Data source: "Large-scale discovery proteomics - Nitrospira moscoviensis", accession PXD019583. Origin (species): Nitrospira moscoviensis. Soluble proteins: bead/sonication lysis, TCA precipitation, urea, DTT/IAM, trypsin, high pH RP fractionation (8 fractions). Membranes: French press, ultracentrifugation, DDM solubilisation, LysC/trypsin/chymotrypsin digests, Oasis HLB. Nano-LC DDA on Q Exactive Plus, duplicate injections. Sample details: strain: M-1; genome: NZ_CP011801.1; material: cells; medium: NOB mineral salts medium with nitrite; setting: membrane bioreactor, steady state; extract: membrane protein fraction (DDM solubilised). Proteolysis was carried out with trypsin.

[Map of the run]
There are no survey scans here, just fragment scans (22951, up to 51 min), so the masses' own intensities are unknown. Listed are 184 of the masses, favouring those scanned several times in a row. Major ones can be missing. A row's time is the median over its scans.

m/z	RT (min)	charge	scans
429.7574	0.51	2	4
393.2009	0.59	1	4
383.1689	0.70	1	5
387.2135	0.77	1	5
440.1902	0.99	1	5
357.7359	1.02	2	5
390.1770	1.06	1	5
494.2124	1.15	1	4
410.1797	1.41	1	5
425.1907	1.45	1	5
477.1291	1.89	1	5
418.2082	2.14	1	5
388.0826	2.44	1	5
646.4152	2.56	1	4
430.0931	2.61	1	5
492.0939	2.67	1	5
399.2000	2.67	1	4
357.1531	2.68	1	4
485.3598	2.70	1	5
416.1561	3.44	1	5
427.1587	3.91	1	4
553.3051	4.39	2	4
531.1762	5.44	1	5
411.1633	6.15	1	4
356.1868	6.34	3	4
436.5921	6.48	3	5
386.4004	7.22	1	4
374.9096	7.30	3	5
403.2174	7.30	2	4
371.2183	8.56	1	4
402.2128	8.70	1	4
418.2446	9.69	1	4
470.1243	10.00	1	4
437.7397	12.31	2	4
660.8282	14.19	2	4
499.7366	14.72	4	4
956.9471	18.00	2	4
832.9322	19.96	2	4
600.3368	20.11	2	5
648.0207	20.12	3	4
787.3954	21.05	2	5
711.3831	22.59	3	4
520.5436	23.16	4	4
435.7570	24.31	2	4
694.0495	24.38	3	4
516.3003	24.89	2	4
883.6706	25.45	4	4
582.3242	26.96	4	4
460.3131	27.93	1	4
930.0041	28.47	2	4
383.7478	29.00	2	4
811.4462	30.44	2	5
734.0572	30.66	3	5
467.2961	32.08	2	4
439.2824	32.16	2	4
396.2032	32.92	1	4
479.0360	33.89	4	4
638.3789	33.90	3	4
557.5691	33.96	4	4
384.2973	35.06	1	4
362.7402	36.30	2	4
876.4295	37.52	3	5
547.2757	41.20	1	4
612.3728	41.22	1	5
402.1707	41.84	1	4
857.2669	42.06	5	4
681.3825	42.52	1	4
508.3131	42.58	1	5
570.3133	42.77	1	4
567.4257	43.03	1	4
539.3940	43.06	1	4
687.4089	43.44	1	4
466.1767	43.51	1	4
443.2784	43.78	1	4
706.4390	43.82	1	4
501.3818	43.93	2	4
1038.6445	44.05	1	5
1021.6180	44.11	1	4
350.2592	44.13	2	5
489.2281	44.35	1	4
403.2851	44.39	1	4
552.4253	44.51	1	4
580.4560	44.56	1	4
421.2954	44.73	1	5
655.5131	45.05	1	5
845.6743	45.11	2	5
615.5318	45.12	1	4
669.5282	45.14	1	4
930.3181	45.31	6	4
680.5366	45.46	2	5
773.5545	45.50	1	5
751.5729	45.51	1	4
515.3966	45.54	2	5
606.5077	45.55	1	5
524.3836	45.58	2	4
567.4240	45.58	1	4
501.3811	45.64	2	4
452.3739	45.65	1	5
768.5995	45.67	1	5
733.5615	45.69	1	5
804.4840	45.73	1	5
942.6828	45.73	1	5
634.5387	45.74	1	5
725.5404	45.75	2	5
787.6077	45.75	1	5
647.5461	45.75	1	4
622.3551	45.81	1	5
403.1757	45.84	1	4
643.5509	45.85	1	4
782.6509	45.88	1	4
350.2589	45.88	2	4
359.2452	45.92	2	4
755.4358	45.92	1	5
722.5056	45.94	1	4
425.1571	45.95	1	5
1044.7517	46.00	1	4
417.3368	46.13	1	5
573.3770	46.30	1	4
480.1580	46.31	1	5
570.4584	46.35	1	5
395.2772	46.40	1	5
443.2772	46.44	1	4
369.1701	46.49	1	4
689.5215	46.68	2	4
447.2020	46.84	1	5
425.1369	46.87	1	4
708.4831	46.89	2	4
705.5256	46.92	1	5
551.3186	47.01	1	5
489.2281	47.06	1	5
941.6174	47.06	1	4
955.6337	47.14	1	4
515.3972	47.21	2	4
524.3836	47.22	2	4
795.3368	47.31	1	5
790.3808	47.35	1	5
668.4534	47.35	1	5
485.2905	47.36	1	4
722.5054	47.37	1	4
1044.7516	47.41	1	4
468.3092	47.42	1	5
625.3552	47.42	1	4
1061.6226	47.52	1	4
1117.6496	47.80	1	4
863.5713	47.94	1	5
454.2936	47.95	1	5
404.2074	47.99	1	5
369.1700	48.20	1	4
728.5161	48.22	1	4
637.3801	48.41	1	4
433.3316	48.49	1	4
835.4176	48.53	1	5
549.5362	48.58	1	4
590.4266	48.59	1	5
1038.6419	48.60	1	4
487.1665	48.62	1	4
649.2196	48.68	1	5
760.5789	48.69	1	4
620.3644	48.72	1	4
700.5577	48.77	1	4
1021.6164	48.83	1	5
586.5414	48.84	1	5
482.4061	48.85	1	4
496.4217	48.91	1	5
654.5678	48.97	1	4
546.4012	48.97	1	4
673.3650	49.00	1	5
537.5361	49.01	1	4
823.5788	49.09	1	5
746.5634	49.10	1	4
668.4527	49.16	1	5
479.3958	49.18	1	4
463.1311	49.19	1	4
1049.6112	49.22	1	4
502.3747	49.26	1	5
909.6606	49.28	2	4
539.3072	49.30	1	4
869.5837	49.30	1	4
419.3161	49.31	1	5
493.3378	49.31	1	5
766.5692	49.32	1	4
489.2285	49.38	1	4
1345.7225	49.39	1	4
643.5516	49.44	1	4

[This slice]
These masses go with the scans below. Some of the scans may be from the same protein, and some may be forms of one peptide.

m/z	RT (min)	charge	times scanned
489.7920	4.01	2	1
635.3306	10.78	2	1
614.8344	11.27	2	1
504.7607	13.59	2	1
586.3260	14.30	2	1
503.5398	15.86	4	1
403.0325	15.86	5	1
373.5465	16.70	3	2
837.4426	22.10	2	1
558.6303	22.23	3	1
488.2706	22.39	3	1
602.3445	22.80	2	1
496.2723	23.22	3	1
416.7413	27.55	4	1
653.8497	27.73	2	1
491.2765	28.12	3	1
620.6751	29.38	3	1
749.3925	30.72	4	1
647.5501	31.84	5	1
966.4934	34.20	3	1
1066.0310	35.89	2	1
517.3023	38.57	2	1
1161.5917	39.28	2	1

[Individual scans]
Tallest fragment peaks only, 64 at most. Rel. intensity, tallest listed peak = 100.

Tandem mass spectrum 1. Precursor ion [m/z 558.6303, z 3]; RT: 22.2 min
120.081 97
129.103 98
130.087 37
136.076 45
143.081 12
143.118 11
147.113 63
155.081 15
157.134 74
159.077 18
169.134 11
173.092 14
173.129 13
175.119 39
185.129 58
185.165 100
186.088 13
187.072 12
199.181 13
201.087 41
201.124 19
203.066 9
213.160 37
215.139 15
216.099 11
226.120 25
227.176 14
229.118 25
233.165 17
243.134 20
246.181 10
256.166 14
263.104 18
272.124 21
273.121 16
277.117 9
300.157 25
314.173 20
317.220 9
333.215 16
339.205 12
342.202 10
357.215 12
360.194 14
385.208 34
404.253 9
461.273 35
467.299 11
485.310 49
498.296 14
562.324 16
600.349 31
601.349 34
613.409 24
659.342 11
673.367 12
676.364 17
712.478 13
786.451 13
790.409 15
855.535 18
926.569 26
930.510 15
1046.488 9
Peptide: LAAELLDASNNTGASVK [99%]
From: Small ribosomal subunit protein uS7 (rpsG, A0A0K2G9L3)
Peaks accounted for:
129.103: y1-H2O
130.087: y1-NH3
147.113: y1
157.134: a2
185.129: b2
216.099: internal-GAS
246.181: y2
256.166: b3
272.124: internal-AAE
273.121: internal-ASN
300.157: internal-LDA
314.173: internal-AEL
333.215: y3
342.202: internal-LLD
357.215: a4
385.208: b4
404.253: y4
461.273: y5
498.296: b5
562.324: y6
659.342: y7-NH3
676.364: y7
790.409: y8
1046.488: y11-NH3

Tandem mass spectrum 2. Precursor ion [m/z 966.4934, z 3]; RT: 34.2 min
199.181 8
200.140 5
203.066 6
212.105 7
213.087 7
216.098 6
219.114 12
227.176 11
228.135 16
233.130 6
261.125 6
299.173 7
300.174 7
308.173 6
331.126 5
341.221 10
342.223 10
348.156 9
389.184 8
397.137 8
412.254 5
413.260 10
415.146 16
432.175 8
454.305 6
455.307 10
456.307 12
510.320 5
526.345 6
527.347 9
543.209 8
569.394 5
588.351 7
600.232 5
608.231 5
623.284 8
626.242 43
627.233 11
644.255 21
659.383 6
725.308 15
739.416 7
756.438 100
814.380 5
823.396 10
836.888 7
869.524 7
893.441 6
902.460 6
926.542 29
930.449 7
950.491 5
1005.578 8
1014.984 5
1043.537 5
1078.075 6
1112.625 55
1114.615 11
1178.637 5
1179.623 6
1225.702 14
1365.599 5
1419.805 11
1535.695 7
Peptide: [-17.0265]-QTSDQTVLQDHEIGHIWGIPAGTLAAR [99%]
From: Uncharacterized protein (NITMOv2_2530, A0A0K2GDC5)
Peaks accounted for:
203.066: internal-SD
213.087: b2
300.174: internal-IW
308.173: internal-IGH
331.126: internal-SDQ
341.221: internal-VLQ
397.137: b4-H2O
415.146: b4
432.175: internal-TSDQ
543.209: b5
588.351: y6
626.242: b6-H2O
627.233: b6-NH3
644.255: b6
659.383: y7
725.308: b7-H2O
739.416: y8-NH3
756.438: y8
836.888: b15(2+)
869.524: y9
893.441: b16(2+)
926.542: y10
1014.984: b18(2+)
1078.075: y20(2+)
1112.625: y11
1225.702: y12
1365.599: b12
1419.805: y14
1535.695: b14

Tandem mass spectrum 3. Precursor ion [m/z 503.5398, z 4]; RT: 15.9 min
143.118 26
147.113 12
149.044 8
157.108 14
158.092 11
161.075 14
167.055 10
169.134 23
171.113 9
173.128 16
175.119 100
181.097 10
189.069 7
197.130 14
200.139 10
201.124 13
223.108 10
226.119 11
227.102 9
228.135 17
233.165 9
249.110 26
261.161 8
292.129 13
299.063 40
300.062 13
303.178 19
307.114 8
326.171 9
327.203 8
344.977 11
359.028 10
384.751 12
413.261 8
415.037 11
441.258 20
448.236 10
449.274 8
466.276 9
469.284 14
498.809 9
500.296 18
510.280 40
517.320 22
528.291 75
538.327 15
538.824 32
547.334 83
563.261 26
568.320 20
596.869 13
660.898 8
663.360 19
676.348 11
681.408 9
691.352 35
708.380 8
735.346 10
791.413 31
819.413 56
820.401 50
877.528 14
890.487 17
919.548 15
Peptide: RVGGASYQVPVEIRPARR [99%]
From: Small ribosomal subunit protein uS7 (rpsG, A0A0K2G9L3)
Peaks accounted for:
157.108: y1-H2O
158.092: y1-NH3
169.134: internal-VP-CO
175.119: y1
197.130: internal-VP
200.139: internal-QV-CO
228.135: internal-QV
292.129: internal-YQ
326.171: internal-PVE
384.751: y6(2+)
413.261: a5
441.258: b5
449.274: y7(2+)
498.809: y8(2+)
500.296: a6
510.280: b6-H2O
528.291: b6
538.327: y9-H2O(2+)
538.824: y9-NH3(2+)
547.334: y9(2+)
596.869: y10(2+)
660.898: y11(2+)
663.360: a7
691.352: b7
791.413: a8
819.413: b8

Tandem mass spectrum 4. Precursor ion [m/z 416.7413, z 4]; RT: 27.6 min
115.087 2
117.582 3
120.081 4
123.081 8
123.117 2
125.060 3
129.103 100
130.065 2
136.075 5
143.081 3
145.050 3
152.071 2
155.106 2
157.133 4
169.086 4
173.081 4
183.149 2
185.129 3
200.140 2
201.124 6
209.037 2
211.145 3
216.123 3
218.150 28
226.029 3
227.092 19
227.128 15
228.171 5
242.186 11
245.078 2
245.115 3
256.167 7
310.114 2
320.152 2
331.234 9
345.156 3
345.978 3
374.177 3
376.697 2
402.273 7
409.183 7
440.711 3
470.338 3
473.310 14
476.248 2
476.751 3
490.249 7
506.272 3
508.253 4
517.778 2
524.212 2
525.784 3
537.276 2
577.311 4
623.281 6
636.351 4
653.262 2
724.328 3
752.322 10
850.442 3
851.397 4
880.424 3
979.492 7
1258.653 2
Peptide: VKVDGHVDEVLAALKA [99%]
From: thioredoxin-dependent peroxiredoxin (bcp, A0A0K2GAH9)
Peaks accounted for:
200.140: y2-H2O
201.124: y2-NH3
211.145: b2-NH3
218.150: y2
228.171: b2
256.167: internal-LAA
310.114: internal-DGH
331.234: y3
402.273: y4
409.183: internal-VDGH
473.310: y5
490.249: b9(2+)
636.351: b6
850.442: b8
979.492: b9

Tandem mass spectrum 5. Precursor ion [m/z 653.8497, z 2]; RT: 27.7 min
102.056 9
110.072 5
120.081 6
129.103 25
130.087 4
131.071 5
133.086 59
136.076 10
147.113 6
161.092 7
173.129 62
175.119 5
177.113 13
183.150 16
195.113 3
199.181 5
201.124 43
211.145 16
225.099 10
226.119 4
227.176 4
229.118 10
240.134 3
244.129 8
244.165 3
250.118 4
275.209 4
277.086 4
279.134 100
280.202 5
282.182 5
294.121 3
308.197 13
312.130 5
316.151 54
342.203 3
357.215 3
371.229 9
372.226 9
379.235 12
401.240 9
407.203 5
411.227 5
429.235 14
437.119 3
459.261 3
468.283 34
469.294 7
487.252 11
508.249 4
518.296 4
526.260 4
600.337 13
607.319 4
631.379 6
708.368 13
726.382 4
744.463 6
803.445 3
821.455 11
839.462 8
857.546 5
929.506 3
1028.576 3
Peptide: SLDIIDKSGVPY [45%]
From: Thiamine-binding protein domain-containing protein (NITMOv2_1746, A0A0K2GB19), if the peptide is right
Peaks accounted for:
136.076: Y immonium
173.129: a2
201.124: b2
226.119: internal-SGV-H2O
244.129: internal-SGV
279.134: y2
316.151: b3
342.203: internal-LDI
357.215: internal-IDK
372.226: internal-KSGV
401.240: a4
411.227: b4-H2O
429.235: b4

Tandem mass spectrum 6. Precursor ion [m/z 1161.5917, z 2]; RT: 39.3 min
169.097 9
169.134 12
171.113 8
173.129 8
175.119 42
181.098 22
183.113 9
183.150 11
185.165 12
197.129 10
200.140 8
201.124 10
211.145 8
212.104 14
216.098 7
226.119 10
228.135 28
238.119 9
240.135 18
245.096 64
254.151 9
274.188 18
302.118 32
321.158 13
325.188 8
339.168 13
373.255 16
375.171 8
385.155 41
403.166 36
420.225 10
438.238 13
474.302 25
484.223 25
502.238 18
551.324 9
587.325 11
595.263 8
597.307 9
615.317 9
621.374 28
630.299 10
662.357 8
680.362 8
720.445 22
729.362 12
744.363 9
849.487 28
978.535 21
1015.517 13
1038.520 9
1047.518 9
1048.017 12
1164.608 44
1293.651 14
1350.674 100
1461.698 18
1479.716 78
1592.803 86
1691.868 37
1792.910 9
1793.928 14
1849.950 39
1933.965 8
Peptide: LNPM[+15.9949]GTVLEGEWEEVFTVVR at M+1 [90%]
From: Thiamine-binding protein domain-containing protein (NITMOv2_1746, A0A0K2GB19)
Peaks accounted for:
173.129: internal-TV-CO
175.119: y1
183.113: internal-TV-H2O
200.140: a2
201.124: internal-TV
212.104: internal-NP
228.135: b2
245.096: internal-PM[+15.9949]
274.188: y2
302.118: internal-PM[+15.9949]G
325.188: b3
373.255: y3
403.166: internal-PM[+15.9949]GT
474.302: y4
502.238: internal-PM[+15.9949]GTV
615.317: internal-PM[+15.9949]GTVL
621.374: y5
630.299: b6
720.445: y6
729.362: b7
849.487: y7
978.535: y8
1015.517: y18-CH4SO(2+)
1038.520: y18-H2O(2+)
1047.518: y18(2+)
1048.017: y18(2+) iso1
1164.608: y9
1293.651: y10
1350.674: y11
1461.698: y12-H2O
1479.716: y12
1592.803: y13
1691.868: y14
1792.910: y15
1793.928: y15 iso1
1849.950: y16

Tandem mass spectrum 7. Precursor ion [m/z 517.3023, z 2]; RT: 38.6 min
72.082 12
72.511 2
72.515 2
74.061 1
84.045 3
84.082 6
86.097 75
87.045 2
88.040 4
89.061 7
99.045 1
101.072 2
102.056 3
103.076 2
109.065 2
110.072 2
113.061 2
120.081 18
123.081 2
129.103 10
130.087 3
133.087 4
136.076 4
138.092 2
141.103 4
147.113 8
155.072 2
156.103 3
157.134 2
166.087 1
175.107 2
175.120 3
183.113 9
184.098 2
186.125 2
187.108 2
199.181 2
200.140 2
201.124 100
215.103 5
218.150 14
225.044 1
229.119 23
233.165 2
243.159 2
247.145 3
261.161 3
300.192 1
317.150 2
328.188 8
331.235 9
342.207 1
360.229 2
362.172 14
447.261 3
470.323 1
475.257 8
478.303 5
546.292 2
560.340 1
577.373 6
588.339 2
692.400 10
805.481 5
Peptide: DLLDVFLAK [99%]
From: Response regulator, LuxR family (NITMOv2_4017, A0A0K2GHK1)
Peaks accounted for:
72.082: V immonium
84.082: K-NH3 immonium
86.097: L/I immonium
88.040: a1
120.081: F immonium
129.103: y1-H2O
130.087: y1-NH3
147.113: y1
187.108: internal-DV-CO
200.140: y2-H2O
201.124: a2
215.103: internal-DV
218.150: y2
229.119: b2
233.165: internal-FL-CO
247.145: internal-VF
261.161: internal-FL
328.188: internal-LDV
331.235: y3
342.207: b3
360.229: internal-VFL
362.172: internal-DVF
475.257: internal-LDVF
478.303: y4
560.340: y5-NH3
577.373: y5
692.400: y6
805.481: y7

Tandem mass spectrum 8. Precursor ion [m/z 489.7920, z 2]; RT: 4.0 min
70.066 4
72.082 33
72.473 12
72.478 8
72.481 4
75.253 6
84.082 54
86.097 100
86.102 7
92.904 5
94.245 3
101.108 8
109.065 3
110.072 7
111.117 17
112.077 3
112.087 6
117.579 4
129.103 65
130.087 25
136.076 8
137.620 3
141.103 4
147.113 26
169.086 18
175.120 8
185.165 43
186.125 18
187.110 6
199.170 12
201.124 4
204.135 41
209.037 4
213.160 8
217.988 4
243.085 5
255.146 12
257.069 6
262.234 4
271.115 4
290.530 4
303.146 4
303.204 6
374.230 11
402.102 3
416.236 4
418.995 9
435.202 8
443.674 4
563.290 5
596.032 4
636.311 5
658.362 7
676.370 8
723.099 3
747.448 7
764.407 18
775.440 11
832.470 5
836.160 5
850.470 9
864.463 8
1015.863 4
Peptide: YRDKLVGK [99%]
From: Small ribosomal subunit protein uS7 (rpsG, A0A0K2G9L3)
Peaks accounted for:
72.082: V immonium
84.082: K-NH3 immonium
86.097: L/I immonium
101.108: K immonium
112.087: R-NH3 immonium
129.103: y1-H2O
130.087: y1-NH3
136.076: Y immonium
147.113: y1
186.125: y2-H2O
187.110: y2-NH3
204.135: y2
303.146: b2-NH3
303.204: y3
435.202: b3
563.290: b4
658.362: b5-H2O
676.370: b5
747.448: a6
775.440: b6
832.470: b7

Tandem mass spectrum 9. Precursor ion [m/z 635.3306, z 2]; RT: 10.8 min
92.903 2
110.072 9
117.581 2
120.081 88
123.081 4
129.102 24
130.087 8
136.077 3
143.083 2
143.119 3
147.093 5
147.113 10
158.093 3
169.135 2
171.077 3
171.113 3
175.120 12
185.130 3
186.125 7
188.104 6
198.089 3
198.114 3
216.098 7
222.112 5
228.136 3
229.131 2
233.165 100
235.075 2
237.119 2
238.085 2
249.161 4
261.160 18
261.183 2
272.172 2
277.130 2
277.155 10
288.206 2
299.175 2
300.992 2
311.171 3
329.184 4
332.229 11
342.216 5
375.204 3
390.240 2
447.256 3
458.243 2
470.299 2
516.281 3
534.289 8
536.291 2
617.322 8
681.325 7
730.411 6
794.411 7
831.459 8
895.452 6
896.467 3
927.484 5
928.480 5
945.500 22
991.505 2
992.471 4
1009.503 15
Peptide: FINTLM[+15.9949]SDGKK [99%]
From: Small ribosomal subunit protein uS7 (rpsG, A0A0K2G9L3)
Peaks accounted for:
120.081: F immonium
129.102: y1-H2O
130.087: y1-NH3
147.113: y1
186.125: internal-GK
188.104: internal-NT-CO
198.089: internal-NT-H2O
216.098: internal-NT
228.136: internal-IN
233.165: a2
235.075: internal-M[+15.9949]S
261.160: b2
311.171: internal-INT-H2O
329.184: internal-INT
332.229: y3
375.204: b3
447.256: y4
458.243: b4-H2O
516.281: y5-H2O
534.289: y5
617.322: y6-CH4SO
681.325: y6
730.411: y7-CH4SO
794.411: y7
831.459: y8-CH4SO
895.452: y8
945.500: y9-CH4SO
992.471: y9-NH3
1009.503: y9

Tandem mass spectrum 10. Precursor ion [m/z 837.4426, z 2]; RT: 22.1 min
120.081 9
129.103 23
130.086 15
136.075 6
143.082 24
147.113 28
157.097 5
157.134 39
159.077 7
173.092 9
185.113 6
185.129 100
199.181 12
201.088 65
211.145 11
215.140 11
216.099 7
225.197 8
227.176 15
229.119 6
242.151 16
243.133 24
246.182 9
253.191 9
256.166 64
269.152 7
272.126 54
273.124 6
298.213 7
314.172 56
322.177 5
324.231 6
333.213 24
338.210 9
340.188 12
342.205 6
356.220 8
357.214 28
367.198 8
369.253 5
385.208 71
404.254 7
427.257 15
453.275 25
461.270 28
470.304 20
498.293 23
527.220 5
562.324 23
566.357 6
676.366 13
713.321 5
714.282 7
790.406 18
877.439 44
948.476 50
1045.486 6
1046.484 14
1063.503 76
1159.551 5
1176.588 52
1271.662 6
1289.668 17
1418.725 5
Same neutral mass as scan 1, at another charge and at about the same time. Recurring here: scan 1's y1, y2, y3, y4, y5, y6, y7 and y8.
Peptide: LAAELLDASNNTGASVK [99%]
From: Small ribosomal subunit protein uS7 (rpsG, A0A0K2G9L3)
Peaks accounted for:
129.103: y1-H2O
130.086: y1-NH3
143.082: internal-AA
147.113: y1
157.134: a2
159.077: internal-AS
173.092: internal-AE-CO
185.129: b2
199.181: internal-LL-CO
201.088: internal-AE
215.140: internal-EL-CO
216.099: internal-NT
227.176: internal-LL
229.119: internal-LD
243.133: internal-EL
246.182: y2
256.166: b3
272.126: internal-AAE
314.172: internal-AEL
333.213: y3
338.210: internal-ELL-H2O
342.205: internal-LLD
356.220: internal-ELL
357.214: a4
367.198: b4-H2O
385.208: b4
404.254: y4
427.257: internal-AELL
461.270: y5
498.293: b5
562.324: y6
676.366: y7
790.406: y8
877.439: y9
948.476: y10
1045.486: y11-H2O
1046.484: y11-NH3
1063.503: y11
1159.551: y12-NH3
1176.588: y12
1271.662: y13-H2O
1289.668: y13
1418.725: y14

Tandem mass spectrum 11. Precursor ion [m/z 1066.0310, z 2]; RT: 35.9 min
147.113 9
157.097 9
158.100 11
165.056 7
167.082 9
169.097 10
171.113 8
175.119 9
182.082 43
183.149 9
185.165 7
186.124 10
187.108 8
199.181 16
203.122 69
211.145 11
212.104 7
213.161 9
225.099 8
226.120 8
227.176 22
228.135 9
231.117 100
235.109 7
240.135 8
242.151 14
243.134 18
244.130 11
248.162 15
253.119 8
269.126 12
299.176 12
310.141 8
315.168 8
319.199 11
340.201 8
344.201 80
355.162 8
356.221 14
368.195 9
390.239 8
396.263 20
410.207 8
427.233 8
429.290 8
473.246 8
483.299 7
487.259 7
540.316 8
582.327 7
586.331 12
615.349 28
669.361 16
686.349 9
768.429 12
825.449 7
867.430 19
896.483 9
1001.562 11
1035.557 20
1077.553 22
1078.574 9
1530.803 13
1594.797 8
Peptide: MVLLEFSM[+15.9949]SPLGKGESVGAY [90%]
From: Thiamine-binding protein domain-containing protein (NITMOv2_1746, A0A0K2GB19)
Peaks accounted for:
182.082: y1
203.122: a2
226.120: internal-SVG-H2O
228.135: internal-VGA
231.117: b2
235.109: y2-H2O
244.130: internal-SVG
253.119: y2
310.141: y3
315.168: internal-KGE
344.201: b3
356.221: internal-LLE
396.263: internal-PLGK
582.327: internal-PLGKGE
586.331: b5
867.430: y9
1077.553: y11

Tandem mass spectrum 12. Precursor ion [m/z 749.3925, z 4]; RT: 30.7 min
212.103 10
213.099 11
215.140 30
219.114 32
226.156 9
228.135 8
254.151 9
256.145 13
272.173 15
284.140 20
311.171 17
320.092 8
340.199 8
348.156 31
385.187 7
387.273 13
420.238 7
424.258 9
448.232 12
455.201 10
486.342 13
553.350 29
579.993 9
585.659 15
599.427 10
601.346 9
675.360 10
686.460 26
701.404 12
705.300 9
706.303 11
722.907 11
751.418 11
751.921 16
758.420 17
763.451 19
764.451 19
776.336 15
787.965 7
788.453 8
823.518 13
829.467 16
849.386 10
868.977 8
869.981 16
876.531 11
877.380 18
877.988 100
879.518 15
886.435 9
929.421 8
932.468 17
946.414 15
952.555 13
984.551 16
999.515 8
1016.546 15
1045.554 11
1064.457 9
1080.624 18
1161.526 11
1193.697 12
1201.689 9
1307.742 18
Peptide: LTN[+0.9840]GM[+15.9949]EVTTYIPGVGHNLQEHSIVLVR [70%]
From: Small ribosomal subunit protein uS12 (rpsL, A0A0K2G9T8), if the peptide is right
Peaks accounted for:
215.140: b2
254.151: internal-PGV
311.171: internal-PGVG
320.092: internal-N[+0.9840]GM[+15.9949]
387.273: y3
448.232: internal-PGVGH
486.342: y4
585.659: y16(3+)
599.427: y5
686.460: y6
722.907: y12(2+)
751.418: y13(2+)
751.921: y13(2+) iso1
823.518: y7
829.467: y15(2+)
868.977: y16-H2O(2+)
877.988: y16(2+)
946.414: b9-H2O
952.555: y8
1080.624: y9
1193.697: y10
1307.742: y11

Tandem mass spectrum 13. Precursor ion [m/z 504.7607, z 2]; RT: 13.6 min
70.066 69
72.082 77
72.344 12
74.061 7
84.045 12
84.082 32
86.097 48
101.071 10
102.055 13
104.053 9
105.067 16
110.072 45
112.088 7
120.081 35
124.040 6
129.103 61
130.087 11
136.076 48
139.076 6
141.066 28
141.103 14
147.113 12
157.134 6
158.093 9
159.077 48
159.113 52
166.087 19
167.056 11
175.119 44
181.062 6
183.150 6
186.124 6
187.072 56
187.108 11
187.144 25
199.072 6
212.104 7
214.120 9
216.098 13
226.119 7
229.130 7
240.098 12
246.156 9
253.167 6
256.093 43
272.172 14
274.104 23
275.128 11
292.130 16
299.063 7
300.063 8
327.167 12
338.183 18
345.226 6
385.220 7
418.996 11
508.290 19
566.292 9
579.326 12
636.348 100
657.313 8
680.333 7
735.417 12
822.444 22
Peptide: GESVGAYVAR [99%]
From: Thiamine-binding protein domain-containing protein (NITMOv2_1746, A0A0K2GB19)
Peaks accounted for:
72.082: V immonium
84.045: E-H2O immonium
102.055: E immonium
112.088: R-NH3 immonium
136.076: Y immonium
158.093: y1-NH3
159.077: a2
159.113: internal-SV-CO
175.119: y1
187.072: b2
187.108: internal-SV
229.130: y2-NH3
246.156: y2
256.093: b3-H2O
274.104: b3
292.130: internal-GAY
345.226: y3
508.290: y4
579.326: y5
636.348: y6
735.417: y7
822.444: y8

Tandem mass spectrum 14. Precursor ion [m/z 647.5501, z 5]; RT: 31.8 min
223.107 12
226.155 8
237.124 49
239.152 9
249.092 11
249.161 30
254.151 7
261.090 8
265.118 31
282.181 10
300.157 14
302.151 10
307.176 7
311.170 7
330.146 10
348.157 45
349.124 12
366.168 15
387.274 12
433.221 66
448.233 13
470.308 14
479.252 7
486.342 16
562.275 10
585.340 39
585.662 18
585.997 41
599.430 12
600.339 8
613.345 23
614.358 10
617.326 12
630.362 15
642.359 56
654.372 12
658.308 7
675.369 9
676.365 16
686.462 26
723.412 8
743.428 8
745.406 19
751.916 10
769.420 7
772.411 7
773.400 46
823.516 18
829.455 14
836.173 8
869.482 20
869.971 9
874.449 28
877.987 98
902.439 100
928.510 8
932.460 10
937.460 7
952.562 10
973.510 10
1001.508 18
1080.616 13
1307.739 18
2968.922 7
Peptide: VRLTN[+0.9840]GMEVTTYIPGVGHNLQEHSIVLVR [98%]
From: Small ribosomal subunit protein uS12 (rpsL, A0A0K2G9T8)
Peaks accounted for:
237.124: internal-TY-CO
239.152: b2-NH3
254.151: internal-PGV
261.090: internal-ME
265.118: internal-TY
311.170: internal-PGVG
348.157: internal-TTY-H2O
366.168: internal-TTY
387.274: y3
448.233: internal-PGVGH
470.308: b4
479.252: internal-TTYI
486.342: y4
562.275: internal-PGVGHN
585.340: b5
585.662: y16(3+)
599.430: y5
642.359: b6
654.372: y11(2+)
686.462: y6
745.406: a7
773.400: b7
823.516: y7
829.455: y15(2+)
869.482: y16-NH3(2+)
874.449: a8
877.987: y16(2+)
902.439: b8
952.562: y8
973.510: a9
1001.508: b9
1080.616: y9
1307.739: y11

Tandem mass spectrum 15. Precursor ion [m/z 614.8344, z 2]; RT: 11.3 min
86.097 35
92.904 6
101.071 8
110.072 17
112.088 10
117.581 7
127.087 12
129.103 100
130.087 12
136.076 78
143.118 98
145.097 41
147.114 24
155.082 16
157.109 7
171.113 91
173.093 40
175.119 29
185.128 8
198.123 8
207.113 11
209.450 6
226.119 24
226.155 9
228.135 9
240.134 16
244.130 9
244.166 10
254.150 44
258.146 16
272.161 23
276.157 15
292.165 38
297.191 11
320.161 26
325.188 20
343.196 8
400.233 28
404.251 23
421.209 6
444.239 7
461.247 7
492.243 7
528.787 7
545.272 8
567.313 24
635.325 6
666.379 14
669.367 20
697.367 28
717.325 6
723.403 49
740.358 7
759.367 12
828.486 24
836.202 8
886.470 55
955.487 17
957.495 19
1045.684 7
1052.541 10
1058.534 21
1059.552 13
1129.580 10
Peptide: VATAYGVYKEK [99%]
From: thioredoxin-dependent peroxiredoxin (bcp, A0A0K2GAH9)
Peaks accounted for:
129.103: y1-H2O
130.087: y1-NH3
136.076: Y immonium
143.118: a2
145.097: internal-AT-CO
147.114: y1
155.082: internal-AT-H2O
171.113: b2
173.093: internal-AT
226.119: internal-ATA-H2O
244.130: internal-ATA
244.166: a3
254.150: b3-H2O
258.146: y2-H2O
272.161: b3
276.157: y2
292.165: internal-YK
320.161: internal-YGV
325.188: b4-H2O
343.196: b4
404.251: y3
421.209: internal-YKE
545.272: b6-H2O
567.313: y4
666.379: y5
723.403: y6
886.470: y7
957.495: y8
1058.534: y9
1129.580: y10

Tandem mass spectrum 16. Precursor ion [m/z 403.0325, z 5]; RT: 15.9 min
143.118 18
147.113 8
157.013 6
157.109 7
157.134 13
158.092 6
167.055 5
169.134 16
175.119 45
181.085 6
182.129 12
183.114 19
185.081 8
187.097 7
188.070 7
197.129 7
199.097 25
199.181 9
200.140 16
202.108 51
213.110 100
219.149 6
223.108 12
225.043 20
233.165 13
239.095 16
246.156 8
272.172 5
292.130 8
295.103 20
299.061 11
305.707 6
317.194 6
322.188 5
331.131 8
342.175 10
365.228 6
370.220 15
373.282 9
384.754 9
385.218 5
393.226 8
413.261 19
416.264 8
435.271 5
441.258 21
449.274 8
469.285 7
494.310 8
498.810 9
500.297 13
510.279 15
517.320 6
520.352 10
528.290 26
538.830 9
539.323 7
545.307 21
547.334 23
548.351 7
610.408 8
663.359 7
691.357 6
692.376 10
Same neutral mass as scan 3, in a different charge state and at about the same time. Shared peaks include that scan's b5, b6, b7, y1, y6(2+), y7(2+), y8(2+) and y9(2+).
Peptide: RVGGASYQVPVEIRPARR [99%]
From: Small ribosomal subunit protein uS7 (rpsG, A0A0K2G9L3)
Peaks accounted for:
157.109: y1-H2O
158.092: y1-NH3
175.119: y1
365.228: y9(3+)
370.220: b4
384.754: y6(2+)
413.261: a5
441.258: b5
449.274: y7(2+)
498.810: y8(2+)
500.297: a6
510.279: b6-H2O
528.290: b6
547.334: y9(2+)
663.359: a7
691.357: b7

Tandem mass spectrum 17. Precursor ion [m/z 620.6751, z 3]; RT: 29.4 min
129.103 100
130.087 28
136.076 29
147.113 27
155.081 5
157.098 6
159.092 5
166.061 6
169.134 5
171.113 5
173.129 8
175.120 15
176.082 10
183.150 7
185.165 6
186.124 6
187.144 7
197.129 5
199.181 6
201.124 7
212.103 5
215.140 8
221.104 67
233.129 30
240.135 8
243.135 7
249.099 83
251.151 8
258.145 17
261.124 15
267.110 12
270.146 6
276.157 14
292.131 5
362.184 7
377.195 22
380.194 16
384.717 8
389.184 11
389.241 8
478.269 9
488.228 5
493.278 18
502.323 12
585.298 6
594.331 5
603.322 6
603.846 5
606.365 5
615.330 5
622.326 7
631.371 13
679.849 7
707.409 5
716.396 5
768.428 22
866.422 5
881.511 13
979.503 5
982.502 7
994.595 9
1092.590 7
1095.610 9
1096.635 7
Peptide: [-17.0265]-QHKPYQTLIHELLEK [99%]
From: Uncharacterized protein (NITMOv2_0933, A0A0K2G9U7)
Peaks accounted for:
129.103: y1-H2O
130.087: y1-NH3
136.076: Y immonium
147.113: y1
187.144: internal-TL-CO
197.129: internal-TL-H2O
215.140: internal-TL
221.104: a2
233.129: internal-PY-CO
243.135: internal-EL
249.099: b2
251.151: internal-IH
258.145: y2-H2O
261.124: internal-PY
267.110: internal-HE
276.157: y2
292.131: internal-YQ
362.184: internal-IHE-H2O
377.195: b3
380.194: internal-IHE
384.717: y6(2+)
389.184: internal-PYQ
389.241: y3
493.278: internal-LIHE
502.323: y4
603.846: y10-NH3(2+)
615.330: b10(2+)
631.371: y5
679.849: b11(2+)
716.396: internal-PYQTLI
768.428: y6
866.422: b7
881.511: y7
979.503: b8
994.595: y8
1092.590: b9

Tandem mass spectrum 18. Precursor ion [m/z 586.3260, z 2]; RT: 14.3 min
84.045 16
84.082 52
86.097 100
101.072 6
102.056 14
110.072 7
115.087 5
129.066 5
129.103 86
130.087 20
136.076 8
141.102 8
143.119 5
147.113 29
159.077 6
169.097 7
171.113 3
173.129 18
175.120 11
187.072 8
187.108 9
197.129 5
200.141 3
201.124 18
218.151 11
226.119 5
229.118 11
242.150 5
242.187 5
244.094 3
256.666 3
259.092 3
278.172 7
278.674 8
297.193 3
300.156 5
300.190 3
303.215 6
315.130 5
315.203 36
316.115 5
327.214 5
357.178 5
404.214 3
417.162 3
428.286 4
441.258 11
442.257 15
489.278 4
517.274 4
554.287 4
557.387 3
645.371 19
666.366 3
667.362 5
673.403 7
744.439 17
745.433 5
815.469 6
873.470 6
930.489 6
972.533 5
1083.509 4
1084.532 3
Peptide: GALDAVGVADRK [99%]
From: Small ribosomal subunit protein uS12 (rpsL, A0A0K2G9T8)
Peaks accounted for:
84.082: K-NH3 immonium
86.097: L/I immonium
101.072: a2
129.066: b2
129.103: y1-H2O
130.087: y1-NH3
147.113: y1
242.150: b3
300.156: internal-ALD
303.215: y2
357.178: b4
489.278: y4
645.371: y6
744.439: y7
815.469: y8

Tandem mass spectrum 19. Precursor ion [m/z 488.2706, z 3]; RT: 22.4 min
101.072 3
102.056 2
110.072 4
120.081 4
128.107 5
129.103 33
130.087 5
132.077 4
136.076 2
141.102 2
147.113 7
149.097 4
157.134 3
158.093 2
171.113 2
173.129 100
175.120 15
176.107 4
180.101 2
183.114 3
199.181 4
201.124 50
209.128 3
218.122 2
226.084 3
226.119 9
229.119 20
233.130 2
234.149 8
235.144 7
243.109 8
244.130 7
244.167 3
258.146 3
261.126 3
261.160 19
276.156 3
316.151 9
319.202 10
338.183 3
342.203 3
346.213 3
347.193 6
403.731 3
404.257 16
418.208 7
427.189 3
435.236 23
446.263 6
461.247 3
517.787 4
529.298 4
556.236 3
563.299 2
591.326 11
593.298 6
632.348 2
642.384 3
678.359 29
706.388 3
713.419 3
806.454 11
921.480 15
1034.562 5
Peptide: SLDIIDKSGVPYR [99%]
From: Thiamine-binding protein domain-containing protein (NITMOv2_1746, A0A0K2GB19)
Peaks accounted for:
136.076: Y immonium
158.093: y1-NH3
173.129: a2
175.120: y1
183.114: b2-H2O
201.124: b2
218.122: y3(2+)
229.119: internal-LD
233.130: internal-PY-CO
244.130: internal-DK
261.126: internal-PY
316.151: b3
338.183: y2
342.203: internal-LDI
403.731: y7(2+)
418.208: y3-NH3
435.236: y3
461.247: y8(2+)
517.787: y9(2+)
591.326: y5
678.359: y6
806.454: y7
921.480: y8
1034.562: y9

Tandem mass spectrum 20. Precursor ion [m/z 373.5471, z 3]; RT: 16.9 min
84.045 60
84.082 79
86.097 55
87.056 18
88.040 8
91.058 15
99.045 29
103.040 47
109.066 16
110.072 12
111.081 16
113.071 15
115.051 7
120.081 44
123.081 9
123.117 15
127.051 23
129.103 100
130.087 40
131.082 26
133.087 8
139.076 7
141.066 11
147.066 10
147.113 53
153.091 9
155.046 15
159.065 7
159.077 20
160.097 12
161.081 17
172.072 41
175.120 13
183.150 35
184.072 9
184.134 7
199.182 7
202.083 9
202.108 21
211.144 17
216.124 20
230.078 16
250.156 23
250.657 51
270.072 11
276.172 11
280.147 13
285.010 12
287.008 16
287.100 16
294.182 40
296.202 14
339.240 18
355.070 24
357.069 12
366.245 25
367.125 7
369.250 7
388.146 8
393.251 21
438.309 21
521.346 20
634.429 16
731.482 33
Peptide: TGNDPLKVFK [99%]
From: Small ribosomal subunit protein uS7 (rpsG, A0A0K2G9L3)
Peaks accounted for:
84.082: K-NH3 immonium
86.097: L/I immonium
87.056: N immonium
88.040: D immonium
120.081: F immonium
129.103: y1-H2O
130.087: y1-NH3
131.082: a2
141.066: b2-H2O
147.113: y1
159.077: b2
276.172: y2-H2O
287.100: internal-GND
294.182: y2
339.240: internal-PLK
366.245: y6(2+)
388.146: b4
393.251: y3
438.309: internal-PLKV
521.346: y4
634.429: y5
731.482: y6

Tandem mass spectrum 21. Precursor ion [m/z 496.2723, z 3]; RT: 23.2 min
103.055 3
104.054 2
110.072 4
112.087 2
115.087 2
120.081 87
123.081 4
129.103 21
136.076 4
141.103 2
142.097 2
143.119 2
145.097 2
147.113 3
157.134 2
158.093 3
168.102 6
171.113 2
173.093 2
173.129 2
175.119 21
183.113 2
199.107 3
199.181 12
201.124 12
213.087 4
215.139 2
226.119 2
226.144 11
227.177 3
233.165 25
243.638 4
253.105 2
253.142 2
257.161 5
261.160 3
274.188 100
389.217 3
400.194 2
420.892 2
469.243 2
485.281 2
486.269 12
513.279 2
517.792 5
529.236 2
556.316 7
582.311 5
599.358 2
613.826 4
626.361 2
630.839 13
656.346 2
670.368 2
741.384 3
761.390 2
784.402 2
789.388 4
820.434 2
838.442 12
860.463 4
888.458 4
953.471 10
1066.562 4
Peptide: FLDQREVLPDVR [99%]
From: Small ribosomal subunit protein uS7 (rpsG, A0A0K2G9L3)
Peaks accounted for:
112.087: R-NH3 immonium
120.081: F immonium
158.093: y1-NH3
175.119: y1
213.087: internal-PD
233.165: a2
243.638: y4(2+)
257.161: y2-NH3
261.160: b2
274.188: y2
389.217: y3
400.194: internal-DQR
469.243: y4-NH3
486.269: y4
513.279: internal-LDQR
529.236: internal-DQRE
556.316: y9(2+)
599.358: y5
613.826: y10(2+)
670.368: y11(2+)
761.390: a6
789.388: b6
860.463: a7
888.458: b7

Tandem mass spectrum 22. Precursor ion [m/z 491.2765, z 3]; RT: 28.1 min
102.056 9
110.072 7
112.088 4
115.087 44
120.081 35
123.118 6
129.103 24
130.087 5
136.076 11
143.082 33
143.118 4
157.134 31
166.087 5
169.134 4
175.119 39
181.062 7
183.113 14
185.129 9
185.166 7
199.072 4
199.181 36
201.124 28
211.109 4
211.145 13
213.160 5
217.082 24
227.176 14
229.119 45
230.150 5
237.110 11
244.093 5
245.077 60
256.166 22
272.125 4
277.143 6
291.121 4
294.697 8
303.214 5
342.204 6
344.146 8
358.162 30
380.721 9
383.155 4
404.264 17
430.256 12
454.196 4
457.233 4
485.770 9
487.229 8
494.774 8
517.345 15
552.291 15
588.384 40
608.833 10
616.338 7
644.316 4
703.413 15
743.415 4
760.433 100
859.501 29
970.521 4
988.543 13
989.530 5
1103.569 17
Peptide: AAILDEVGDALTKR [99%]
From: Putative RNA polymerase-binding protein DksA (NITMOv2_0208, A0A0K2G7Q6)
Peaks accounted for:
102.056: E immonium
112.088: R-NH3 immonium
115.087: a2
143.082: b2
157.134: internal-AI-CO
175.119: y1
185.129: internal-AI
199.181: internal-IL-CO
201.124: internal-LD-CO
217.082: internal-DE-CO
227.176: internal-IL
229.119: internal-LD
230.150: internal-TK
244.093: internal-GDA
245.077: internal-DE
256.166: b3
272.125: internal-VGD
294.697: y5(2+)
303.214: y2
342.204: internal-ILD
344.146: internal-DEV
358.162: internal-LDE
380.721: y7(2+)
404.264: y3
430.256: y8(2+)
457.233: internal-LDEV
485.770: y9-H2O(2+)
494.774: y9(2+)
517.345: y4
552.291: y10(2+)
588.384: y5
608.833: y11(2+)
703.413: y6
743.415: y7-NH3
760.433: y7
859.501: y8
988.543: y9
1103.569: y10

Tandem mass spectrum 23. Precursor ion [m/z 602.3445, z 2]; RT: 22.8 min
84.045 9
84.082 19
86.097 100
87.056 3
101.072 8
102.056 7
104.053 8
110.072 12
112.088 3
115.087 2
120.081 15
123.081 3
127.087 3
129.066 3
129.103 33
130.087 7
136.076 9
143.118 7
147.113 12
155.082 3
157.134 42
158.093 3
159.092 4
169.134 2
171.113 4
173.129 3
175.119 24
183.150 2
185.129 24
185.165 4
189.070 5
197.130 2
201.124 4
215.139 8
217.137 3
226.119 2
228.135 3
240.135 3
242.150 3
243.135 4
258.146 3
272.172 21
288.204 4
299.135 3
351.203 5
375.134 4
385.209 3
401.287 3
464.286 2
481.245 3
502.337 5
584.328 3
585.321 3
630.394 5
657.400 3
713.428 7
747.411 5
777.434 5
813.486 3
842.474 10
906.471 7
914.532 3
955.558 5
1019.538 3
Peptide: LAIEM[+15.9949]QTLLR [99%]
From: Uncharacterized protein (NITMOv2_2530, A0A0K2GDC5)
Peaks accounted for:
84.045: E-H2O immonium
86.097: L/I immonium
101.072: Q immonium
102.056: E immonium
104.053: M immonium
112.088: R-NH3 immonium
157.134: a2
158.093: y1-NH3
175.119: y1
185.129: b2
197.130: internal-TL-H2O
215.139: internal-TL
243.135: internal-IE
288.204: y2
401.287: y3
502.337: y4
630.394: y5
713.428: y6-CH4SO
777.434: y6
842.474: y7-CH4SO
906.471: y7
955.558: y8-CH4SO

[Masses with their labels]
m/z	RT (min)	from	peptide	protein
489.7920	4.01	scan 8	YRDKLVGK	rpsG
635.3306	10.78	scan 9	FINTLM[+15.9949]SDGKK	rpsG
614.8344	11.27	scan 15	VATAYGVYKEK	bcp
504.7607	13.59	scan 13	GESVGAYVAR	Thiamine-binding protein domain-containing protein (A0A0K2GB19)
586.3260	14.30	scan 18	GALDAVGVADRK	rpsL
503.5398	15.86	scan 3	RVGGASYQVPVEIRPARR	rpsG
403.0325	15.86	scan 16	RVGGASYQVPVEIRPARR	rpsG
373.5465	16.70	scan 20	TGNDPLKVFK	rpsG
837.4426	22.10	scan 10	LAAELLDASNNTGASVK	rpsG
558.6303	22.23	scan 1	LAAELLDASNNTGASVK	rpsG
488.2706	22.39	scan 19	SLDIIDKSGVPYR	Thiamine-binding protein domain-containing protein (A0A0K2GB19)
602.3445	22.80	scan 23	LAIEM[+15.9949]QTLLR	Uncharacterized protein (A0A0K2GDC5)
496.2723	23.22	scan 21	FLDQREVLPDVR	rpsG
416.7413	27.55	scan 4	VKVDGHVDEVLAALKA	bcp
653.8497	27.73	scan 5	SLDIIDKSGVPY (only a guess)	Thiamine-binding protein domain-containing protein (A0A0K2GB19), if the peptide is right
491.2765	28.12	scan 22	AAILDEVGDALTKR	Putative RNA polymerase-binding protein DksA (A0A0K2G7Q6)
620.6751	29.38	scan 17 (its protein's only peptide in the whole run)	[-17.0265]-QHKPYQTLIHELLEK	Uncharacterized protein (A0A0K2G9U7) (rests on one peptide)
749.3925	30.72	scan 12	LTN[+0.9840]GM[+15.9949]EVTTYIPGVGHNLQEHSIVLVR (uncertain)	rpsL, if the peptide is right
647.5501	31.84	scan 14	VRLTN[+0.9840]GMEVTTYIPGVGHNLQEHSIVLVR	rpsL
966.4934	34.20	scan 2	[-17.0265]-QTSDQTVLQDHEIGHIWGIPAGTLAAR	Uncharacterized protein (A0A0K2GDC5)
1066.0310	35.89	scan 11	MVLLEFSM[+15.9949]SPLGKGESVGAY	Thiamine-binding protein domain-containing protein (A0A0K2GB19)
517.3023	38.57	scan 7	DLLDVFLAK	Response regulator, LuxR family (A0A0K2GHK1)
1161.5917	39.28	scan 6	LNPM[+15.9949]GTVLEGEWEEVFTVVR at M+1	Thiamine-binding protein domain-containing protein (A0A0K2GB19)

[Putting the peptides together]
- Scans 1, 3, 8, 9, 10, 16, 20 and 21: 6 peptides of Small ribosomal subunit protein uS7 (rpsG, A0A0K2G9L3). These scans cover residues 6-36, 54-63, 79-96 and 120-136 of its 156 residues.
- Scans 2 and 23: 2 peptides of Uncharacterized protein (NITMOv2_2530, A0A0K2GDC5). These scans cover residues 166-175 and 192-218 of its 394 residues.
- Scans 4 and 15: 2 peptides of thioredoxin-dependent peroxiredoxin (bcp, A0A0K2GAH9). These scans cover residues 100-110 and 140-155 of its 155 residues.
- Scans 6, 11, 13 and 19: 4 peptides of Thiamine-binding protein domain-containing protein (NITMOv2_1746, A0A0K2GB19). These scans cover residues 1-56 of its 102 residues. Scan 5 may belong here too.
- Scans 14 and 18: 2 peptides of Small ribosomal subunit protein uS12 (rpsL, A0A0K2G9T8). These scans cover residues 55-83 and 100-111 of its 123 residues. Scan 12 may belong here too.